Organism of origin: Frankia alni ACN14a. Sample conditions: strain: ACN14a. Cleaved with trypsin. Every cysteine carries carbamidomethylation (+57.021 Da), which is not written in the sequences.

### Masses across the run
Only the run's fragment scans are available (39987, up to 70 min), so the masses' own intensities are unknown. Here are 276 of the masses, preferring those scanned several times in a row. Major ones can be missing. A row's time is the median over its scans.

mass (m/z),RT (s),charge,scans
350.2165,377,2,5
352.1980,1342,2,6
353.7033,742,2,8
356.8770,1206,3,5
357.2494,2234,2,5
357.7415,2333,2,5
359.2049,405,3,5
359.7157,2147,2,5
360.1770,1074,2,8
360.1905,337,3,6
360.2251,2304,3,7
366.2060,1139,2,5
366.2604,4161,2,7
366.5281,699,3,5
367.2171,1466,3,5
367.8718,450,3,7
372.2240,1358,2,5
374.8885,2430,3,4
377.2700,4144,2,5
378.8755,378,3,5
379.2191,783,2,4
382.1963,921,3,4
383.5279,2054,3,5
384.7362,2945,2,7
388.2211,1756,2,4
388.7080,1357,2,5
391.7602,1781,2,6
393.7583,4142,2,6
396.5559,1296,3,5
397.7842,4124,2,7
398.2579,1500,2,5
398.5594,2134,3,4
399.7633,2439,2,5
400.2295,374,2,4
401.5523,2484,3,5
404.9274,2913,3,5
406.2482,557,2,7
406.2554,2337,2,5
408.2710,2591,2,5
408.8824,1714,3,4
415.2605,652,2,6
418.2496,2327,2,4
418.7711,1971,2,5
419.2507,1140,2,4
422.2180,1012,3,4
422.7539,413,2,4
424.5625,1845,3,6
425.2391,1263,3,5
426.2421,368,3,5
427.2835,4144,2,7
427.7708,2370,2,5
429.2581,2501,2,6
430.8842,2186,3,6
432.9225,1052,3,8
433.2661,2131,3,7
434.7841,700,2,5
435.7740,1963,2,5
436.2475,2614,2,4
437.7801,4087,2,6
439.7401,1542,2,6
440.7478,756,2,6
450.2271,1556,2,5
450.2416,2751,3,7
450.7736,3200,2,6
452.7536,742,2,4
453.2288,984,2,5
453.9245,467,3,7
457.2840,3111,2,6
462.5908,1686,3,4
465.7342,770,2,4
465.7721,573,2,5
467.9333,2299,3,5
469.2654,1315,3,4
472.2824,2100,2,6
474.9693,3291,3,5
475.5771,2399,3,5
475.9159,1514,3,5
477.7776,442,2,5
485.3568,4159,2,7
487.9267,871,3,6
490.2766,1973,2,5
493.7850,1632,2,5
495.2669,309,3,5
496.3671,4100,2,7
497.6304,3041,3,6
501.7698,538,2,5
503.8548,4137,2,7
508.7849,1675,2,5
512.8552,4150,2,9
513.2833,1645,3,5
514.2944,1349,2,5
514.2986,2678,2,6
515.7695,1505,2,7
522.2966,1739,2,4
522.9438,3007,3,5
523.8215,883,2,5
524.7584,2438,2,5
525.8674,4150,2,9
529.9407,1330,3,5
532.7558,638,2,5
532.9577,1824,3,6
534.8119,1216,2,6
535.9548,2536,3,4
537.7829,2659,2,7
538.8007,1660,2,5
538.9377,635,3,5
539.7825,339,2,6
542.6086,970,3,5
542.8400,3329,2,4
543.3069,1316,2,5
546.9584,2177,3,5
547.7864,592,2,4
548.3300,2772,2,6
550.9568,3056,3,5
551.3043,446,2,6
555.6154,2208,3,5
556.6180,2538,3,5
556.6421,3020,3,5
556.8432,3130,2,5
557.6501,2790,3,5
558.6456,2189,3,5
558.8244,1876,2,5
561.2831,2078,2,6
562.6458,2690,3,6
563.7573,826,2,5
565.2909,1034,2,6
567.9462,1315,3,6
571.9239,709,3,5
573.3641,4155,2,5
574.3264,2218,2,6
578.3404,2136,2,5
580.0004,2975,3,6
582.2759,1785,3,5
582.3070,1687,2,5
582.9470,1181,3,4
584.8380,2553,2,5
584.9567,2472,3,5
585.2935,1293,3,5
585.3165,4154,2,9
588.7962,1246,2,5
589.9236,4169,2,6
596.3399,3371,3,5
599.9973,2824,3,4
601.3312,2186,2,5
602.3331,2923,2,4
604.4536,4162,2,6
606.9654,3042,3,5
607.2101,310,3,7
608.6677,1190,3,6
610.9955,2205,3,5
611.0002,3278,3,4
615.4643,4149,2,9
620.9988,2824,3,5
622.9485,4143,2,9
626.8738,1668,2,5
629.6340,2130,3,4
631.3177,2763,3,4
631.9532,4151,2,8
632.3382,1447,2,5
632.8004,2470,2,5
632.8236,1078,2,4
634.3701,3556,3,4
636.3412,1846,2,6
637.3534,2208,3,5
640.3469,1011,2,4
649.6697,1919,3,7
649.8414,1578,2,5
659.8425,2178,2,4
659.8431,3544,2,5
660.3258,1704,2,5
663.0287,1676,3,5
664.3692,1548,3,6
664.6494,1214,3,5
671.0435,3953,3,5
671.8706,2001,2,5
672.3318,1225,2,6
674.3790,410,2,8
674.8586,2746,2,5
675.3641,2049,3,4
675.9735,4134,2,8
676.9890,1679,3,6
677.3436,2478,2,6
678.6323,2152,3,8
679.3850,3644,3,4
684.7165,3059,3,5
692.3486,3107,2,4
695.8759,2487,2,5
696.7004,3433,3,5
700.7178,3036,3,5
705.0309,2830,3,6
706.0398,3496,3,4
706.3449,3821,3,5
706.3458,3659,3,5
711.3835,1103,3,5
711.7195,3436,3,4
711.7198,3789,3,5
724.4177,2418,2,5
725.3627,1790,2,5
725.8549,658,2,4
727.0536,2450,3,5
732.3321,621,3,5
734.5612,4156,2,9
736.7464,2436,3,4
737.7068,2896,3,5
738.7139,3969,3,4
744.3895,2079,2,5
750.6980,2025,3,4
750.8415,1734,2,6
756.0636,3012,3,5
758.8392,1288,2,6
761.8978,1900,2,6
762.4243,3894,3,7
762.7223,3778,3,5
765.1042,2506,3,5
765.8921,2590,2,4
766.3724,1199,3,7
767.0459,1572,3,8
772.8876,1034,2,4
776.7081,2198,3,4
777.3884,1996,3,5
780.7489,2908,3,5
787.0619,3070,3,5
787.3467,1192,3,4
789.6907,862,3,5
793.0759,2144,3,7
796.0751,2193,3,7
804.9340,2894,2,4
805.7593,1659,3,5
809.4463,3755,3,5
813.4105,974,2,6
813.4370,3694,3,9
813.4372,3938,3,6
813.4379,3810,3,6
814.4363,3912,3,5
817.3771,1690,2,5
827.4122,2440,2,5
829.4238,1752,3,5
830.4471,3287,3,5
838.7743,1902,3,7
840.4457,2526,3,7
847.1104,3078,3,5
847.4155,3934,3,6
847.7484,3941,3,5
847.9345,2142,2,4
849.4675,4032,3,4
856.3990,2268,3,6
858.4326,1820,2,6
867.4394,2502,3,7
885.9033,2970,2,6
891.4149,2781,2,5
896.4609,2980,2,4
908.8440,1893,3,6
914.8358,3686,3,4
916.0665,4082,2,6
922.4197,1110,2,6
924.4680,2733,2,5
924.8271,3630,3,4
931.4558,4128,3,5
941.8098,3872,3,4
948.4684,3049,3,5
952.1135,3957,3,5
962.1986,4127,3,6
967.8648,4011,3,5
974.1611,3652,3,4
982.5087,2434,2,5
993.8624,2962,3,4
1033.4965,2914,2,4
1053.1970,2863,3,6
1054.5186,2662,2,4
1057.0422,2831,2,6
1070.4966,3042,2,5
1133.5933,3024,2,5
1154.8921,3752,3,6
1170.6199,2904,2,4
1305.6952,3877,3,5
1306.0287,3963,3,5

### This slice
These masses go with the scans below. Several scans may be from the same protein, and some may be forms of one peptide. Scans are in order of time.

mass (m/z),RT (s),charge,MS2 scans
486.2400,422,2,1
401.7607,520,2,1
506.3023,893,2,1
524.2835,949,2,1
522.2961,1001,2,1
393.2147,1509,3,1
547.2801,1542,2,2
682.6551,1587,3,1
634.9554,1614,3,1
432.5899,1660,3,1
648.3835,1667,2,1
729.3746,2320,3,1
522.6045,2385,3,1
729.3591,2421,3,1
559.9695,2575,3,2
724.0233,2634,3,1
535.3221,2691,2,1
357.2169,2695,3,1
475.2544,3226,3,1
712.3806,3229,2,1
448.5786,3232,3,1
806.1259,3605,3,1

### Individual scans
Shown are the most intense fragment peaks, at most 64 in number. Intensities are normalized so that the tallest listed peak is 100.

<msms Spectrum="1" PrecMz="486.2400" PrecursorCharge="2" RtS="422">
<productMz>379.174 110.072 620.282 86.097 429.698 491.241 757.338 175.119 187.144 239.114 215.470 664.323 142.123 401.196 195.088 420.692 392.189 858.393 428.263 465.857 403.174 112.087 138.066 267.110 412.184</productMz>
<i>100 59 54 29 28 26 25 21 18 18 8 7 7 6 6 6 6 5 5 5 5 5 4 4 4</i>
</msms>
Assignment: ITHENAMR, probability 0.99
Fragment matches:
- imm. L/I, 86.10
- imm. H, 110.07
- imm. R-NH3, 112.09
- y1, 175.12
- a2, 187.14
- TH internal, 239.11
- HE internal, 267.11
- y6(2+), 379.17
- y7-H2O(2+), 420.69
- y7(2+), 429.70
- y4, 491.24
- y5, 620.28
- y6, 757.34
- y7, 858.39

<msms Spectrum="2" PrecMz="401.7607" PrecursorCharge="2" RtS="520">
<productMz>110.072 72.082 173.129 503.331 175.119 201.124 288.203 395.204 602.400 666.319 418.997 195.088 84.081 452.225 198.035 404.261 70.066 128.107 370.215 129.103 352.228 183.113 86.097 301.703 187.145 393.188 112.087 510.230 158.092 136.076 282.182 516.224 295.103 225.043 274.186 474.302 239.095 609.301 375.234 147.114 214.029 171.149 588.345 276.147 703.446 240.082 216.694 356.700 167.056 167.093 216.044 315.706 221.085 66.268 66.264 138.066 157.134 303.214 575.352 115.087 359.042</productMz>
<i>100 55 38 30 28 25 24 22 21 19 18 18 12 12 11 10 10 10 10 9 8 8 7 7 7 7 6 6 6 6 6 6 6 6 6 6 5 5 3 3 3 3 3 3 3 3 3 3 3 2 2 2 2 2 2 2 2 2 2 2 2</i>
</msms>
Assignment: VTVVTRK, probability 0.99
Fragment matches:
- imm. V, 72.08
- imm. K-NH3, 84.08
- imm. R-NH3, 112.09
- y1-H2O, 129.10
- y1, 147.11
- a2, 173.13
- b2-H2O, 183.11
- b2, 201.12
- b3-H2O, 282.18
- y5(2+), 301.70
- y2, 303.21
- y6(2+), 352.23
- y3, 404.26
- y4, 503.33
- y5, 602.40
- y6, 703.45
Further peaks fit a co-eluting peptide: HGVDGYR (2+), giving y1 175.12, b2 195.09, y3 395.20, y4 510.23, y5 609.30, y6 666.32

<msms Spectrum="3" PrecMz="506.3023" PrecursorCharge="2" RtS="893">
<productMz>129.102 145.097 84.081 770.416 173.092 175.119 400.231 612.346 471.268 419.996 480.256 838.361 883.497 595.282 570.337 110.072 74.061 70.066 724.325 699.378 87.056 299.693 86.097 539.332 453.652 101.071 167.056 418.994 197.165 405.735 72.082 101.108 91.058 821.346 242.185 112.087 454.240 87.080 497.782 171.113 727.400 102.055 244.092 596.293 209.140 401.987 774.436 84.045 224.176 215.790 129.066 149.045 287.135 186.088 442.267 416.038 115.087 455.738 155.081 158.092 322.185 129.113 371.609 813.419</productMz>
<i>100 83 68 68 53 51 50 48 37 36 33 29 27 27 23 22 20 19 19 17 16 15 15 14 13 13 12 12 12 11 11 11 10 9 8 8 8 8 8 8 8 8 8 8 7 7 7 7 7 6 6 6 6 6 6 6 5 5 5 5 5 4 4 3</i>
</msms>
Assignment: KLAEVPAQR, probability 0.99
Fragment matches:
- imm. P, 70.07
- imm. V, 72.08
- imm. E-H2O, 84.05
- imm. K-NH3, 84.08
- imm. L/I, 86.10
- imm. Q, 101.07
- a1, 101.11
- imm. E, 102.06
- imm. R-NH3, 112.09
- imm. R, 129.11
- y1-NH3, 158.09
- y1, 175.12
- b2-H2O, 224.18
- b2, 242.19
- b4, 442.27
- y4-NH3, 454.24
- y4, 471.27
- y5, 570.34
- y6, 699.38
- y7, 770.42
- y8, 883.50
Further peaks fit a co-eluting peptide: TANEDGTFR (2+), giving b2 173.09, b3 287.14, y2 322.19, y4 480.26, y5 595.28, y6 724.33

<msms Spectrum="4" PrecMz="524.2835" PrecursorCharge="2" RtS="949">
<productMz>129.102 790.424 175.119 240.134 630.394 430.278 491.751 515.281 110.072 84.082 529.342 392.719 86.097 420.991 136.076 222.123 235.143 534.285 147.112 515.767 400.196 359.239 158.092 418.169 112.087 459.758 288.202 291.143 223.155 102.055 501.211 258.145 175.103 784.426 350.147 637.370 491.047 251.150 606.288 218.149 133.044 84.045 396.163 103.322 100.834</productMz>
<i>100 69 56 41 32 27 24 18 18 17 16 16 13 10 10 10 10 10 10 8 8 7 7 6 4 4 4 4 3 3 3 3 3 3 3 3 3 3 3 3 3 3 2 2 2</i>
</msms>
Assignment: EKCTVAALR, probability 0.99
Fragment matches:
- imm. E-H2O, 84.05
- imm. K-NH3, 84.08
- imm. L/I, 86.10
- a1, 102.06
- imm. R-NH3, 112.09
- imm. C(cam), 133.04
- y1-NH3, 158.09
- y1, 175.12
- b2-H2O, 240.13
- b2, 258.15
- y2, 288.20
- y3, 359.24
- b3, 418.17
- y4, 430.28
- y8(2+), 459.76
- b4-H2O, 501.21
- precursor-H2O(2+), 515.28
- precursor-NH3(2+), 515.77
- y5, 529.34
- y6, 630.39
- y7, 790.42

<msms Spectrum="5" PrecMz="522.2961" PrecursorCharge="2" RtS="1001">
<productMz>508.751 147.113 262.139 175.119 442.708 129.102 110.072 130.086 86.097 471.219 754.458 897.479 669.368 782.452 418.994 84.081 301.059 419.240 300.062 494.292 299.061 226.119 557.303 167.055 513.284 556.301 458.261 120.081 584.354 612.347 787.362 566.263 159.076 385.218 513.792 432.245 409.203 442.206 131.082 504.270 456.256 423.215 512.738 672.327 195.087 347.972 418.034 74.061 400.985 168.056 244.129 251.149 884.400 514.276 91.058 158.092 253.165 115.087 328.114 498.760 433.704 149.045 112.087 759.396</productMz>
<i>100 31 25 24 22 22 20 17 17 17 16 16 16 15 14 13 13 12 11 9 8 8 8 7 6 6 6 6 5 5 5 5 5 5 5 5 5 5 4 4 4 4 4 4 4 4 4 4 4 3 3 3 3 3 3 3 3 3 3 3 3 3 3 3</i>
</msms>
Assignment: LRDQVGIDK, probability 0.99
Fragment matches:
- imm. K-NH3, 84.08
- imm. L/I, 86.10
- imm. R-NH3, 112.09
- y1-H2O, 129.10
- y1-NH3, 130.09
- y1, 147.11
- y2-H2O, 244.13
- b2-NH3, 253.17
- y2, 262.14
- b3, 385.22
- y4, 432.25
- a5, 584.35
- b5, 612.35
- b6, 669.37
- a7, 754.46
- b7, 782.45
- b8, 897.48

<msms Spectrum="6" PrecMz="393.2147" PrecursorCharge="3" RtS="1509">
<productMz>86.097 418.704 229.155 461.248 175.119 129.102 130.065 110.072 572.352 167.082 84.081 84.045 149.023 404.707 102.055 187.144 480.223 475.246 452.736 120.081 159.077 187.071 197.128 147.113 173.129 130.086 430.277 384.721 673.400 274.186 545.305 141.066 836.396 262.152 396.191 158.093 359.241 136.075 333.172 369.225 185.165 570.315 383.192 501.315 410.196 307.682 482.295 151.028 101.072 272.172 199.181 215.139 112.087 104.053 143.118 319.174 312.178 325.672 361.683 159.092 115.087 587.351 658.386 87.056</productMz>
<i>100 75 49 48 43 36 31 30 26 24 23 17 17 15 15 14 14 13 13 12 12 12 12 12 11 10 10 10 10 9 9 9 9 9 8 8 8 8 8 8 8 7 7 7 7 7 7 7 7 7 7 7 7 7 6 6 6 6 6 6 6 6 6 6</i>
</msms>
Assignment: ADKNVHGNIPL, probability 0.95
Fragment matches:
- imm. K-NH3, 84.08
- imm. L/I, 86.10
- imm. N, 87.06
- imm. H, 110.07
- a2, 159.08
- b2, 187.07
- y2, 229.16
- b6(2+), 333.17
- b7(2+), 361.68
- b8(2+), 418.70
- b9(2+), 475.25
- b8, 836.40

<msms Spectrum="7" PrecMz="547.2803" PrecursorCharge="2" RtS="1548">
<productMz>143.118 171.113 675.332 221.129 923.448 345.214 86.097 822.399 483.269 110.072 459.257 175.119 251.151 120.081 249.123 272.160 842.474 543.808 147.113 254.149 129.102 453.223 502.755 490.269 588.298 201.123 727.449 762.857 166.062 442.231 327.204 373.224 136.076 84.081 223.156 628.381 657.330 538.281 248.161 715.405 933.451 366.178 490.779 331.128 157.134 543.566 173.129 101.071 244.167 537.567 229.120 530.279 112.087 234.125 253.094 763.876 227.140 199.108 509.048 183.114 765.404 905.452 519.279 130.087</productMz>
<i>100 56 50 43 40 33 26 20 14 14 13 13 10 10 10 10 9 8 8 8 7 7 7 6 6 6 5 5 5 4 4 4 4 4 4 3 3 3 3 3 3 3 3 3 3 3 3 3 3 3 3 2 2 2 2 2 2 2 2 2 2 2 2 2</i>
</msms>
Assignment: AVTFSENPTK, probability 0.99
Fragment matches:
- imm. K-NH3, 84.08
- imm. F, 120.08
- y1-H2O, 129.10
- y1-NH3, 130.09
- a2, 143.12
- y1, 147.11
- b2, 171.11
- VT-CO internal, 173.13
- VT-H2O internal, 183.11
- PT internal, 199.11
- VT internal, 201.12
- TF-CO internal, 221.13
- a3, 244.17
- y2, 248.16
- TF internal, 249.12
- b3-H2O, 254.15
- b3, 272.16
- y3-H2O, 327.20
- SEN internal, 331.13
- y3, 345.21
- y4-NH3, 442.23
- y8-H2O(2+), 453.22
- y4, 459.26
- y9-H2O(2+), 502.76
- y5, 588.30
- y6, 675.33
- y7, 822.40
- y8, 923.45

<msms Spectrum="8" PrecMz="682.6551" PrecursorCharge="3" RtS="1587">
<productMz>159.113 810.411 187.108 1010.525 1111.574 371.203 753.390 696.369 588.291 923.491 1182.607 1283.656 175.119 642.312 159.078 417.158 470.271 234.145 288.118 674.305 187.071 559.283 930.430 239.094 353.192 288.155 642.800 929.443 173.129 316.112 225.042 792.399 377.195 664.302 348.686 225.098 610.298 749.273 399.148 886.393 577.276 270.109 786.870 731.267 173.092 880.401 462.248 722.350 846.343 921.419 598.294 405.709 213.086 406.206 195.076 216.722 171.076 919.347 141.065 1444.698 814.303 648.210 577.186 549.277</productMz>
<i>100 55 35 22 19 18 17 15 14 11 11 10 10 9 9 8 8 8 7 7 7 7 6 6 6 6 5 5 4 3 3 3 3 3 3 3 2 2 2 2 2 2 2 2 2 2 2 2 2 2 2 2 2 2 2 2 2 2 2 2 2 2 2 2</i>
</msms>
Assignment: SVTGEECTATSLGGPEVHSK, probability 0.99
Fragment matches:
- TG-H2O internal, 141.07
- TG internal, 159.08
- a2, 159.11
- TA internal, 173.09
- GE internal, 187.07
- b2, 187.11
- HS internal, 225.10
- y2, 234.15
- TGE-H2O internal, 270.11
- TGE internal, 288.12
- b3, 288.16
- GEE internal, 316.11
- y6(2+), 348.69
- y3-H2O, 353.19
- y3, 371.20
- y7(2+), 377.20
- y8(2+), 405.71
- TGEE internal, 417.16
- y9(2+), 462.25
- y4, 470.27
- y6, 696.37
- y14(2+), 722.35
- y7, 753.39
- y15(2+), 786.87
- y8-H2O, 792.40
- y8, 810.41
- y18-H2O(2+), 921.42
- y9, 923.49
- y18(2+), 930.43
- y10, 1010.53
- y11, 1111.57
- y12, 1182.61
- y13, 1283.66

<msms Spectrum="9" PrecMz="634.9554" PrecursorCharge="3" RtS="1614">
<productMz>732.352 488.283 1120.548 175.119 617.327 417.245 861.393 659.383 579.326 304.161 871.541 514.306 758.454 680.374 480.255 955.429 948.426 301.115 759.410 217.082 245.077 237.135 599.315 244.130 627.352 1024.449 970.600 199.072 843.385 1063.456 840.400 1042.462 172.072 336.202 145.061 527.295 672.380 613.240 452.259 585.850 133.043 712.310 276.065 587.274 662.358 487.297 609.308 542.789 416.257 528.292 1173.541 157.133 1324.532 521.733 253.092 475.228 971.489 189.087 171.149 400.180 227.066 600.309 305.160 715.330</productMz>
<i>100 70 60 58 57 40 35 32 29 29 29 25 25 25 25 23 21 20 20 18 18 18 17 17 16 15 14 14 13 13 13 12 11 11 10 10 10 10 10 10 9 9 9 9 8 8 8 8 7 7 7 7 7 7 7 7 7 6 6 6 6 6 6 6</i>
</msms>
Assignment: SGVVHVTCDSEDEAIER, probability 0.99
Fragment matches:
- imm. C(cam), 133.04
- b2, 145.06
- y1, 175.12
- SE-CO internal, 189.09
- SE-H2O internal, 199.07
- SE internal, 217.08
- ED-H2O internal, 227.07
- VH internal, 237.14
- b3, 244.13
- ED internal, 245.08
- CD internal, 276.07
- y2, 304.16
- VVH internal, 336.20
- y3, 417.25
- a5, 452.26
- b5, 480.26
- y4, 488.28
- b10(2+), 521.73
- b6, 579.33
- y5-H2O, 599.32
- y5, 617.33
- b7-H2O, 662.36
- b7, 680.37
- y12(2+), 712.31
- y6-NH3, 715.33
- y6, 732.35
- b8, 840.40
- y7-H2O, 843.39
- y7, 861.39
- y8, 948.43
- b9, 955.43
- b10-H2O, 1024.45
- b10, 1042.46
- y9, 1063.46
- y11, 1324.53
Further peaks fit a co-eluting peptide: NGEVLVGEVAKR (2+), giving b2 172.07, b3 301.12, b4 400.18, y6 659.38, y7 758.45, y8 871.54, y9 970.60

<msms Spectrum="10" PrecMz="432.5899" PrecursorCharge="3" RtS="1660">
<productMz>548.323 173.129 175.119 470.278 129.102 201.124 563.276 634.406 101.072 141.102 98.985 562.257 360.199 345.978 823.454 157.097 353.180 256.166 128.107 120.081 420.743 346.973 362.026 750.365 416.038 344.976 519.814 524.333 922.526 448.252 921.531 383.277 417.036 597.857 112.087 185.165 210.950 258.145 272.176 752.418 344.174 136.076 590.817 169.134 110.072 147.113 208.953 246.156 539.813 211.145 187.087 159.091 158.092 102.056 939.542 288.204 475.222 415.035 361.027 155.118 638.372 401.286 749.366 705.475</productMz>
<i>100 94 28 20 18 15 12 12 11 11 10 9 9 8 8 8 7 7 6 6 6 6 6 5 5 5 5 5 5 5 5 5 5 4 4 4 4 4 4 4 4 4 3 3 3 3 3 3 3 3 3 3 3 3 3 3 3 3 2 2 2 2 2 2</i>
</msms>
Assignment: TVGVVANNPLRR, probability 0.99
Fragment matches:
- imm. R-NH3, 112.09
- VG-CO internal, 129.10
- VG internal, 157.10
- y1-NH3, 158.09
- a2, 173.13
- y1, 175.12
- b2, 201.12
- PL internal, 211.15
- VGV internal, 256.17
- b3, 258.15
- y7(2+), 420.74
- y8(2+), 470.28
- y9(2+), 519.81
- y4-NH3, 524.33
- y10-NH3(2+), 539.81
- y10(2+), 548.32
- y11(2+), 597.86
- y5-NH3, 638.37
- y6-NH3, 752.42
- y7-NH3, 823.45
- y8-NH3, 922.53
- y8, 939.54

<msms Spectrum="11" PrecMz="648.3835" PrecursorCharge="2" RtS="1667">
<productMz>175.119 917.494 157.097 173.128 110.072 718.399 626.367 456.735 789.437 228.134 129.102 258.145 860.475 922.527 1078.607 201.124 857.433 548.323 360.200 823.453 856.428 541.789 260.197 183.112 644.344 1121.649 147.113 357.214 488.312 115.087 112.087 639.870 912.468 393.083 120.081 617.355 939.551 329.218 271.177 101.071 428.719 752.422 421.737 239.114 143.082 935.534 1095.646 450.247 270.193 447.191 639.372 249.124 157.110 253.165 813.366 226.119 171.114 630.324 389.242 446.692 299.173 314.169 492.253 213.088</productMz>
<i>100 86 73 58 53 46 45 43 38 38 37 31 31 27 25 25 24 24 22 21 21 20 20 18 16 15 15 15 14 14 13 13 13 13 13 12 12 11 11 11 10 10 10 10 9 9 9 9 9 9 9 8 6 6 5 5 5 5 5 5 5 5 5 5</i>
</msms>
Same neutral mass as scan 10, at another charge and at about the same time. Recurring here: scan 10's b2, b3, y1, y8 and y10(2+).
Assignment: TVGVVANNPLRR, probability 0.90
Fragment matches:
- imm. R-NH3, 112.09
- y1-H2O, 157.11
- a2, 173.13
- y1, 175.12
- b2-H2O, 183.11
- b2, 201.12
- b3, 258.15
- a4, 329.22
- b4, 357.21
- y10(2+), 548.32
- precursor-H2O(2+), 639.37
- precursor-NH3(2+), 639.87
- y6-NH3, 752.42
- y7-NH3, 823.45
- y8-NH3, 922.53
- y8, 939.55
- y10-NH3, 1078.61
- y10, 1095.65
- b11, 1121.65

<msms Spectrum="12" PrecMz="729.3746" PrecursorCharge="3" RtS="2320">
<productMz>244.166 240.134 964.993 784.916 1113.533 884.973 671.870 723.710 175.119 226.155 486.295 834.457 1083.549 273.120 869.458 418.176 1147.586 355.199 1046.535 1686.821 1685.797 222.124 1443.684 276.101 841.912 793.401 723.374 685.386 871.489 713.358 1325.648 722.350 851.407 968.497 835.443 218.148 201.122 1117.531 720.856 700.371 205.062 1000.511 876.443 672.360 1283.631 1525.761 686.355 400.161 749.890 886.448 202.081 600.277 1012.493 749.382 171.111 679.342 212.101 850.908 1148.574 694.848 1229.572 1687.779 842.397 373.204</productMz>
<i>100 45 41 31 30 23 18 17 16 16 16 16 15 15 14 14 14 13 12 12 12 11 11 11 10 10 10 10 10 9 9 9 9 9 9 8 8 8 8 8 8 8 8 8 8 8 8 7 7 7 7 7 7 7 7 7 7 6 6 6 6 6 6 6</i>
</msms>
Assignment: EKCTVAALRAEAADVDIEPK, probability 0.99
Fragment matches:
- VA internal, 171.11
- TV internal, 201.12
- y2-H2O, 226.16
- b2-H2O, 240.13
- y2, 244.17
- y3-H2O, 355.20
- y3, 373.20
- b3-H2O, 400.16
- b3, 418.18
- y4, 486.30
- b5-H2O, 600.28
- b13(2+), 686.36
- precursor-H2O(3+), 723.37
- precursor-NH3(3+), 723.71
- y15(2+), 784.92
- b15(2+), 793.40
- y16(2+), 834.46
- b16-H2O(2+), 841.91
- b16-NH3(2+), 842.40
- b16(2+), 850.91
- b16(2+)+i, 851.41
- y17(2+), 884.97
- y8, 886.45
- y18(2+), 964.99
- b10-NH3, 1083.55
- b12-NH3, 1283.63

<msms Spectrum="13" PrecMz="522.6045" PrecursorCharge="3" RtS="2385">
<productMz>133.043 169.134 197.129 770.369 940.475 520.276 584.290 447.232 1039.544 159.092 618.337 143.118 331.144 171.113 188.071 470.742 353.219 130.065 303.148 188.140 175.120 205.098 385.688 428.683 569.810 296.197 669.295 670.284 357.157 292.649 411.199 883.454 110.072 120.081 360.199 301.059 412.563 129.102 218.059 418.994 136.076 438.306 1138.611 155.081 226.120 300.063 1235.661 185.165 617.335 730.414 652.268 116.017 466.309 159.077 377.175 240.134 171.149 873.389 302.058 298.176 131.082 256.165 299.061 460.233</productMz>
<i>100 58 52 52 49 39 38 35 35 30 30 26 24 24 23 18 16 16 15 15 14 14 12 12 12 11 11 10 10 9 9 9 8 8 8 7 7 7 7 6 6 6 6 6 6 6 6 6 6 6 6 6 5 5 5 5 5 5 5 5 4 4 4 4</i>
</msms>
Assignment: LGCPVVGIWHSGGAR, probability 0.99
Fragment matches:
- imm. H, 110.07
- imm. C(cam), 133.04
- a2, 143.12
- imm. W, 159.09
- PV-CO internal, 169.13
- b2, 171.11
- y1, 175.12
- PV internal, 197.13
- GC internal, 218.06
- VVG internal, 256.17
- y6(2+), 292.65
- PVV internal, 296.20
- a3, 303.15
- b3, 331.14
- PVVG internal, 353.22
- CPV internal, 357.16
- y4, 360.20
- y7-NH3(2+), 377.18
- y7(2+), 385.69
- y12(3+), 412.56
- y5, 447.23
- y9(2+), 470.74
- y10(2+), 520.28
- y11(2+), 569.81
- y6, 584.29
- y12(2+), 618.34
- y7, 770.37
- y8, 883.45
- y9, 940.48
- y10, 1039.54
- y11, 1138.61
- y12, 1235.66

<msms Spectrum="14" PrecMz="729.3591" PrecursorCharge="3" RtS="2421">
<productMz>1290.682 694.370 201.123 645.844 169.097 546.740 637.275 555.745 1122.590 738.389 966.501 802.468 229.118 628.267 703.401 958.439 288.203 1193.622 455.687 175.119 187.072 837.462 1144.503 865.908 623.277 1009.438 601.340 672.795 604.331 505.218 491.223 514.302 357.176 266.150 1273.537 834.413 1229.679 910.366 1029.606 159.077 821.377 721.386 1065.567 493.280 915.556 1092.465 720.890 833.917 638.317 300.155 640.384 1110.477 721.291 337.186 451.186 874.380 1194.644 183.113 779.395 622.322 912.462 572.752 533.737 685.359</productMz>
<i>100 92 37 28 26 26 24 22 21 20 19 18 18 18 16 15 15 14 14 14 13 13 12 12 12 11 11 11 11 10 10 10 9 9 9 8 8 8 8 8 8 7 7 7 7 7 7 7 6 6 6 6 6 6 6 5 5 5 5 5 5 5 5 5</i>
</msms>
Assignment: DLAGVSDADINKITHENAM[Oxidation]R, probability 0.90
Fragment matches:
- y1, 175.12
- a2, 201.12
- b2, 229.12
- b3, 300.16
- b4, 357.18
- y15(2+), 865.91
- y7, 874.38
Further peaks fit a co-eluting peptide: EVAENLVVTEGAVK (2+), giving y6 604.33, y7 703.40, y8 802.47, y9 915.56, y12 1229.68

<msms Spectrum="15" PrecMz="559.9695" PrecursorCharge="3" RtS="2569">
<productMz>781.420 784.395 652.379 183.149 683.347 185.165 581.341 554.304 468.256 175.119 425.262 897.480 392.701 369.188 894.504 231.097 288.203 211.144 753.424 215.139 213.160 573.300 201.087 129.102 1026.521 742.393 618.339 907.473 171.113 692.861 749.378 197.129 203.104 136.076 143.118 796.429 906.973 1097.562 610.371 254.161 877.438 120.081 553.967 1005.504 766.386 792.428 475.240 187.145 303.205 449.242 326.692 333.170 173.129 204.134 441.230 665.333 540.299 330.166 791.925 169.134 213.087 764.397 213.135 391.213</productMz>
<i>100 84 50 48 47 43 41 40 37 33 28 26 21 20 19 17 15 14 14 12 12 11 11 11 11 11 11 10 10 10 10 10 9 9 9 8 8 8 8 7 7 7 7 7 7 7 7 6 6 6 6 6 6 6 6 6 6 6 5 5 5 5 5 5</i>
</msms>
Assignment: RPDVLAELTEEHIR, probability 0.99
Fragment matches:
- y1, 175.12
- VL-CO internal, 185.17
- LT-CO internal, 187.15
- LT-H2O internal, 197.13
- AE internal, 201.09
- TE-CO internal, 203.10
- PD internal, 213.09
- y3(2+), 213.14
- VL internal, 213.16
- LT internal, 215.14
- TE internal, 231.10
- b2, 254.16
- y2, 288.20
- b6(2+), 326.69
- y5-H2O(2+), 333.17
- b3, 369.19
- b7(2+), 391.21
- y6(2+), 392.70
- y3, 425.26
- y7(2+), 449.24
- b4, 468.26
- precursor-H2O(3+), 553.97
- y4, 554.30
- b5, 581.34
- b6, 652.38
- y5-H2O, 665.33
- y5, 683.35
- a7, 753.42
- b7-NH3, 764.40
- y6-H2O, 766.39
- b7, 781.42
- y6, 784.40
- b8, 894.50
- y7, 897.48
- y8, 1026.52
- y9, 1097.56

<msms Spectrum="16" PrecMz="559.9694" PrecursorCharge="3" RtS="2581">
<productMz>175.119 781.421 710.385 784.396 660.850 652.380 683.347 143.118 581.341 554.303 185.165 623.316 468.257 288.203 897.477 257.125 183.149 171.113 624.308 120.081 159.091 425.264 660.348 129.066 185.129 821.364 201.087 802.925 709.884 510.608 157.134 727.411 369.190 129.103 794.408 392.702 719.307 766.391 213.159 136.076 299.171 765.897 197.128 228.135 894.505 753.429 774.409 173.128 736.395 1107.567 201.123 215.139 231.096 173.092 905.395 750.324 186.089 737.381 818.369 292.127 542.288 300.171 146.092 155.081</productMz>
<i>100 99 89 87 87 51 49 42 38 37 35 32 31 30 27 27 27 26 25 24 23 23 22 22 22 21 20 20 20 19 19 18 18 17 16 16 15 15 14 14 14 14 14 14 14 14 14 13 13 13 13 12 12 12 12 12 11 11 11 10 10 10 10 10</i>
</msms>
The same precursor as scan 15 and at about the same time. The peaks in common include that scan's y1, y2, y3, y4, y5, y6, y6(2+) and y7.
Assignment: RPDVLAELTEEHIR, probability 0.99
Fragment matches:
- y1, 175.12
- y2, 288.20
- b3, 369.19
- y6(2+), 392.70
- y3, 425.26
- b4, 468.26
- y4, 554.30
- b5, 581.34
- b6, 652.38
- y5, 683.35
- a7, 753.43
- y6-H2O, 766.39
- b7, 781.42
- y6, 784.40
- b8, 894.51
- y7, 897.48
- b10-NH3, 1107.57

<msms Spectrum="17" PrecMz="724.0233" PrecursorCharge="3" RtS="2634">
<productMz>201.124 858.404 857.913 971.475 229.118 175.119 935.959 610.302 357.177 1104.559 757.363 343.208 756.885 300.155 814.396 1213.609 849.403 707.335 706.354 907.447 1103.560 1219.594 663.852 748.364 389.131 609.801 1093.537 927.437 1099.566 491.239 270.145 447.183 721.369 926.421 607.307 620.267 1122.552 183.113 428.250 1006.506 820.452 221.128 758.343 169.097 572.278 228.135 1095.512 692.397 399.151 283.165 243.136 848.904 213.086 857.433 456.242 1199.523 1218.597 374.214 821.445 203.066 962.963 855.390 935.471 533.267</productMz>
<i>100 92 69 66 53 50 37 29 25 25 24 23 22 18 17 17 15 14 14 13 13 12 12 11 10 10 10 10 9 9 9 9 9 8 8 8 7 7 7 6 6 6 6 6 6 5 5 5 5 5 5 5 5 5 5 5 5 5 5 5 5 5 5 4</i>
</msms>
Compared with scan 14, the neutral mass is about 16.01 Da lighter. The peaks in common include that scan's b2, b3, b4 and y1. Moved by the same mass, divided by the ion's charge: scan 14's y15(2+) to 857.91.
Assignment: DLAGVSDADINKITHENAMR, probability 0.99
Fragment matches:
- y1, 175.12
- a2, 201.12
- SD internal, 203.07
- IN internal, 228.14
- b2, 229.12
- b3, 300.16
- b4, 357.18
- SDAD internal, 389.13
- a5, 428.25
- b5, 456.24
- y4, 491.24
- y10(2+), 607.31
- y11(2+), 663.85
- y12(2+), 721.37
- y13-NH3(2+), 748.36
- y13(2+), 756.89
- y14(2+), 814.40
- y15-H2O(2+), 848.90
- y15-NH3(2+), 849.40
- y15(2+), 857.91
- y16(2+), 907.45
- y17-NH3(2+), 927.44
- y17(2+), 935.96
- y18-NH3(2+), 962.96
- y8, 971.48
- y9, 1099.57
- y10, 1213.61

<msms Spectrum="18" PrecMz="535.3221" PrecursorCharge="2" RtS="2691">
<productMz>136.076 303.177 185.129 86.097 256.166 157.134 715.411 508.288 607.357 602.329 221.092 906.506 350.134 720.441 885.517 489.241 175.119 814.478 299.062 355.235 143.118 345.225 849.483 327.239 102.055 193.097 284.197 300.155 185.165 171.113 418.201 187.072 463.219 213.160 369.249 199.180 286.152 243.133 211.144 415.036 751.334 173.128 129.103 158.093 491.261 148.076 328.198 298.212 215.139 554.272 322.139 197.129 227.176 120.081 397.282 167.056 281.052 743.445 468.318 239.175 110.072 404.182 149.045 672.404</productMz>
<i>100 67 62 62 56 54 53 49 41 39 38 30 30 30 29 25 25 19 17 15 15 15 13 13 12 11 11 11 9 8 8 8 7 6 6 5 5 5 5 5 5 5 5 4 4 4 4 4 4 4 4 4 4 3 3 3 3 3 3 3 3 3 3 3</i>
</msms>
Assignment: ALAVLLADQR, probability 0.99
Fragment matches:
- imm. L/I, 86.10
- AV-CO internal, 143.12
- a2, 157.13
- y1-NH3, 158.09
- AV internal, 171.11
- y1, 175.12
- b2, 185.13
- VL-CO internal, 185.17
- AD internal, 187.07
- LL-CO internal, 199.18
- VL internal, 213.16
- LL internal, 227.18
- b3, 256.17
- LAV internal, 284.20
- y2-NH3, 286.15
- LLA internal, 298.21
- LAD internal, 300.16
- y2, 303.18
- a4, 327.24
- b4, 355.24
- LAVL internal, 397.28
- y3, 418.20
- b5, 468.32
- y4, 489.24
- y5, 602.33
- y6, 715.41
- y7, 814.48
- y8, 885.52
Further peaks fit a co-eluting peptide: YGELVYGLR (2+), giving b2 221.09, y3 345.23, b3 350.13, b4 463.22, y4 508.29, y5 607.36, y6 720.44, y7 849.48, y8 906.51

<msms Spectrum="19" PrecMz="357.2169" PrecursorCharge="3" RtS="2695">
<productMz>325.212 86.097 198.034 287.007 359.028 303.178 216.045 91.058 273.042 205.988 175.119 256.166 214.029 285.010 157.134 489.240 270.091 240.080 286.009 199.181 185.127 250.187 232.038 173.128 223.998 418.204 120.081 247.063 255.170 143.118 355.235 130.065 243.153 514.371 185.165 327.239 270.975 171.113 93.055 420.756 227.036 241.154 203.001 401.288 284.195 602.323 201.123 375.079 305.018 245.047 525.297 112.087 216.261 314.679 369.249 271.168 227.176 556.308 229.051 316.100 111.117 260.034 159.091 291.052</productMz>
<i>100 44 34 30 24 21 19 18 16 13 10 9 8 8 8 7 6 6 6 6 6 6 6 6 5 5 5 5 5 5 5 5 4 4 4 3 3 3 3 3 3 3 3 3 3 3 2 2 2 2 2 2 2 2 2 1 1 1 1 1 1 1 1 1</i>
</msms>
The same neutral mass as scan 18, at another charge and at about the same time. The peaks in common include that scan's b2, b3, b4, y1, y2, y3, y4 and y5.
Assignment: ALAVLLADQR, probability 0.99
Fragment matches:
- imm. L/I, 86.10
- imm. R-NH3, 112.09
- a2, 157.13
- y1, 175.12
- b2, 185.13
- b3, 256.17
- LAV internal, 284.20
- y2, 303.18
- a4, 327.24
- b4, 355.24
- y3, 418.20
- y4, 489.24
- y5, 602.32

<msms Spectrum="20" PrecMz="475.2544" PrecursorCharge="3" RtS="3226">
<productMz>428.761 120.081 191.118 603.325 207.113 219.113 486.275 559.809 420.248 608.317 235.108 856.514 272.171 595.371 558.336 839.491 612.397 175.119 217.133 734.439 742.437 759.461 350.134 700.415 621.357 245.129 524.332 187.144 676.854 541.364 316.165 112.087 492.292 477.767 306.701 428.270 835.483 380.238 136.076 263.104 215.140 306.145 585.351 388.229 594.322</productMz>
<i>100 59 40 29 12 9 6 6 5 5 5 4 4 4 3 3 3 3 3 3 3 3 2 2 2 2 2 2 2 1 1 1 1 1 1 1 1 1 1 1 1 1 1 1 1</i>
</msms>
Assignment: AFSFDPFAIRPR, probability 0.99
Fragment matches:
- imm. R-NH3, 112.09
- imm. F, 120.08
- y1, 175.12
- a2, 191.12
- FS-CO internal, 207.11
- PF-CO internal, 217.13
- b2, 219.11
- FS internal, 235.11
- PF internal, 245.13
- FD internal, 263.10
- y2, 272.17
- b3, 306.15
- y5(2+), 306.70
- PFA internal, 316.17
- SFD internal, 350.13
- y6(2+), 380.24
- y7-NH3(2+), 420.25
- y3, 428.27
- y7(2+), 428.76
- y8-NH3(2+), 477.77
- y8(2+), 486.28
- y4-NH3, 524.33
- y9(2+), 559.81
- PFAIR internal, 585.35
- y10-H2O(2+), 594.32
- y5-NH3, 595.37
- y10(2+), 603.33
- y5, 612.40
- y11(2+), 676.85
- y6-NH3, 742.44
- y6, 759.46
- y7-NH3, 839.49
- y7, 856.51

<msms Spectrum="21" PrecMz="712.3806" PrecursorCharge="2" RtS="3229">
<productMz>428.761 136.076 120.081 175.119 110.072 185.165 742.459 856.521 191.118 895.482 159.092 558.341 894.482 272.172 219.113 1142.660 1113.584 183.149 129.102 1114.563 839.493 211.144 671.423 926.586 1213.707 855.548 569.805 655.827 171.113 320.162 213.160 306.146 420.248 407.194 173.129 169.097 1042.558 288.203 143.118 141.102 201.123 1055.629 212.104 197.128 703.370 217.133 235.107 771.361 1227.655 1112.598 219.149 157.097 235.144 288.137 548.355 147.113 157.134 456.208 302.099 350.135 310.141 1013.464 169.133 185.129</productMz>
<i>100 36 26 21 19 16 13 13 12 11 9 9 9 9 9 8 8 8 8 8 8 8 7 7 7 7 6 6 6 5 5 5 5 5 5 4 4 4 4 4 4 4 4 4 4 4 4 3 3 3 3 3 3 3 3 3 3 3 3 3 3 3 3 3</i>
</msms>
The same neutral mass as scan 20, in a different charge state and at about the same time. Shared peaks include that scan's b2, b3, y1, y2, y7 and y7(2+).
Assignment: AFSFDPFAIRPR, probability 0.90
Fragment matches:
- imm. F, 120.08
- y1, 175.12
- a2, 191.12
- b2, 219.11
- y2, 272.17
- b3-H2O, 288.14
- b3, 306.15
- SFD internal, 350.14
- y7-NH3(2+), 420.25
- y7(2+), 428.76
- precursor-H2O(2+), 703.37
- y7-NH3, 839.49
- y7, 856.52

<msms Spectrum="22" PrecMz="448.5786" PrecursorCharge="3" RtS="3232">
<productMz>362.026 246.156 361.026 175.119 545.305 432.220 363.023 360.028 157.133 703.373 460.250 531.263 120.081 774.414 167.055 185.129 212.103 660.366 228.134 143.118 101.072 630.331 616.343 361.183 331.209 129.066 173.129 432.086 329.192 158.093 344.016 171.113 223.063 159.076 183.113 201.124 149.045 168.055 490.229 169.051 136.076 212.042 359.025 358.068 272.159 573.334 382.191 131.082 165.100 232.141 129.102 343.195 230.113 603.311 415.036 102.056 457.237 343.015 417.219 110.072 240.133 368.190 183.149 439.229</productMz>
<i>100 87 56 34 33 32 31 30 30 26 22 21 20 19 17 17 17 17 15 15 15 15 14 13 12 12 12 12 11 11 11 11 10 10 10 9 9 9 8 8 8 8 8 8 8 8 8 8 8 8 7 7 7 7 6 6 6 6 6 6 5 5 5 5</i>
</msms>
Assignment: GAVASALASALADAR, probability 0.90
Fragment matches:
- a2, 101.07
- b2, 129.07
- y1-NH3, 158.09
- y1, 175.12
- ASA-H2O internal, 212.10
- b3, 228.13
- ASA internal, 230.11
- y2, 246.16
- SAL internal, 272.16
- ASAL internal, 343.20
- y3, 361.18
- b5-H2O, 368.19
- y4, 432.22
- b6-H2O, 439.23
- b6, 457.24
- y5, 545.31
- y6, 616.34
- y7, 703.37
- y8, 774.41

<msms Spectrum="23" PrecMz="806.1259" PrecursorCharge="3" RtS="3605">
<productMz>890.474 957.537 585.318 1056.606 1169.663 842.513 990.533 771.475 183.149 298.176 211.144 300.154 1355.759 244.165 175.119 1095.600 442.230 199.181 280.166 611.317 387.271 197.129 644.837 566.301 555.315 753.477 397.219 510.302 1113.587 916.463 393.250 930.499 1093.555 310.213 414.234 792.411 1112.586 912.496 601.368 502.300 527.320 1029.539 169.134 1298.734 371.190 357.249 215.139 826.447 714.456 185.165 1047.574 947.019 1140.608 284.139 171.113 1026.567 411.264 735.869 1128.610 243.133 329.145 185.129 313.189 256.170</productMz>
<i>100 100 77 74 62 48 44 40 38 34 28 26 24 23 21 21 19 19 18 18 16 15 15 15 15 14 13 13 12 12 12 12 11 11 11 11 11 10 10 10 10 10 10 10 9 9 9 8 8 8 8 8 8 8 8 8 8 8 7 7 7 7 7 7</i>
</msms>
Assignment: LIPISLPVLWDPELAAEEVRR, probability 0.90
Fragment matches:
- y1, 175.12
- a2, 199.18
- y4(2+), 280.17
- PIS internal, 298.18
- LPV internal, 310.21
- IPIS internal, 411.26
- y10(2+), 585.32
- PVLWD internal, 611.32
- y12(2+), 735.87
- y13(2+), 792.41
- y15(2+), 890.47
- y16(2+), 947.02
- y17(2+), 990.53
- y19(2+), 1095.60

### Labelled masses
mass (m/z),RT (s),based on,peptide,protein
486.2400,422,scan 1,ITHENAMR,Amidohydrolase-related domain-containing protein (Q0RK38)
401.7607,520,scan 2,VTVVTRK,pccB
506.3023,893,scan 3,KLAEVPAQR,pccB
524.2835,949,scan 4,EKCTVAALR,Amidohydrolase-related domain-containing protein (Q0RK38)
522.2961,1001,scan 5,LRDQVGIDK,Amidohydrolase-related domain-containing protein (Q0RK38)
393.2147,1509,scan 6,ADKNVHGNIPL,pccB
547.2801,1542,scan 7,AVTFSENPTK,Amidohydrolase-related domain-containing protein (Q0RK38)
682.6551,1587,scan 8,SVTGEECTATSLGGPEVHSK,pccB
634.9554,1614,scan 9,SGVVHVTCDSEDEAIER,pccB
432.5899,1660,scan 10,TVGVVANNPLRR,pccB
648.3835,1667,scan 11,TVGVVANNPLRR,pccB
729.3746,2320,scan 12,EKCTVAALRAEAADVDIEPK,Amidohydrolase-related domain-containing protein (Q0RK38)
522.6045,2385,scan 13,LGCPVVGIWHSGGAR,pccB
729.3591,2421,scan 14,DLAGVSDADINKITHENAM[Oxidation]R,Amidohydrolase-related domain-containing protein (Q0RK38)
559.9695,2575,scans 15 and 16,RPDVLAELTEEHIR,pccB
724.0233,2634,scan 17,DLAGVSDADINKITHENAMR,Amidohydrolase-related domain-containing protein (Q0RK38)
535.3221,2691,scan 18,ALAVLLADQR,pccB
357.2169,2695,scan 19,ALAVLLADQR,pccB
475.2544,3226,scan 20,AFSFDPFAIRPR,Amidohydrolase-related domain-containing protein (Q0RK38)
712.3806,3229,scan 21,AFSFDPFAIRPR,Amidohydrolase-related domain-containing protein (Q0RK38)
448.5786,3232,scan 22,GAVASALASALADAR,pccB
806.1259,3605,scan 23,LIPISLPVLWDPELAAEEVRR,Amidohydrolase-related domain-containing protein (Q0RK38)

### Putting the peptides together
- Scans 1, 4, 5, 7, 12, 14, 17, 20, 21 and 23: 8 peptides of Amidohydrolase-related domain-containing protein (FRAAL3478, Q0RK38). These scans cover residues 148-168, 176-185, 319-327 and 351-402 of its 430 residues.
- Scans 2, 3, 6, 8, 9, 10, 11, 13, 15, 16, 18, 19 and 22: 10 peptides of Propionyl-CoA carboxylase beta chain 6 (PCCase) (Propanoyl-CoA:carbon dioxide ligase) (pccB, Q0RE10). These scans cover residues 82-96, 163-182, 184-200, 203-212, 270-281, 346-352, 395-417 and 442-467 of its 467 residues.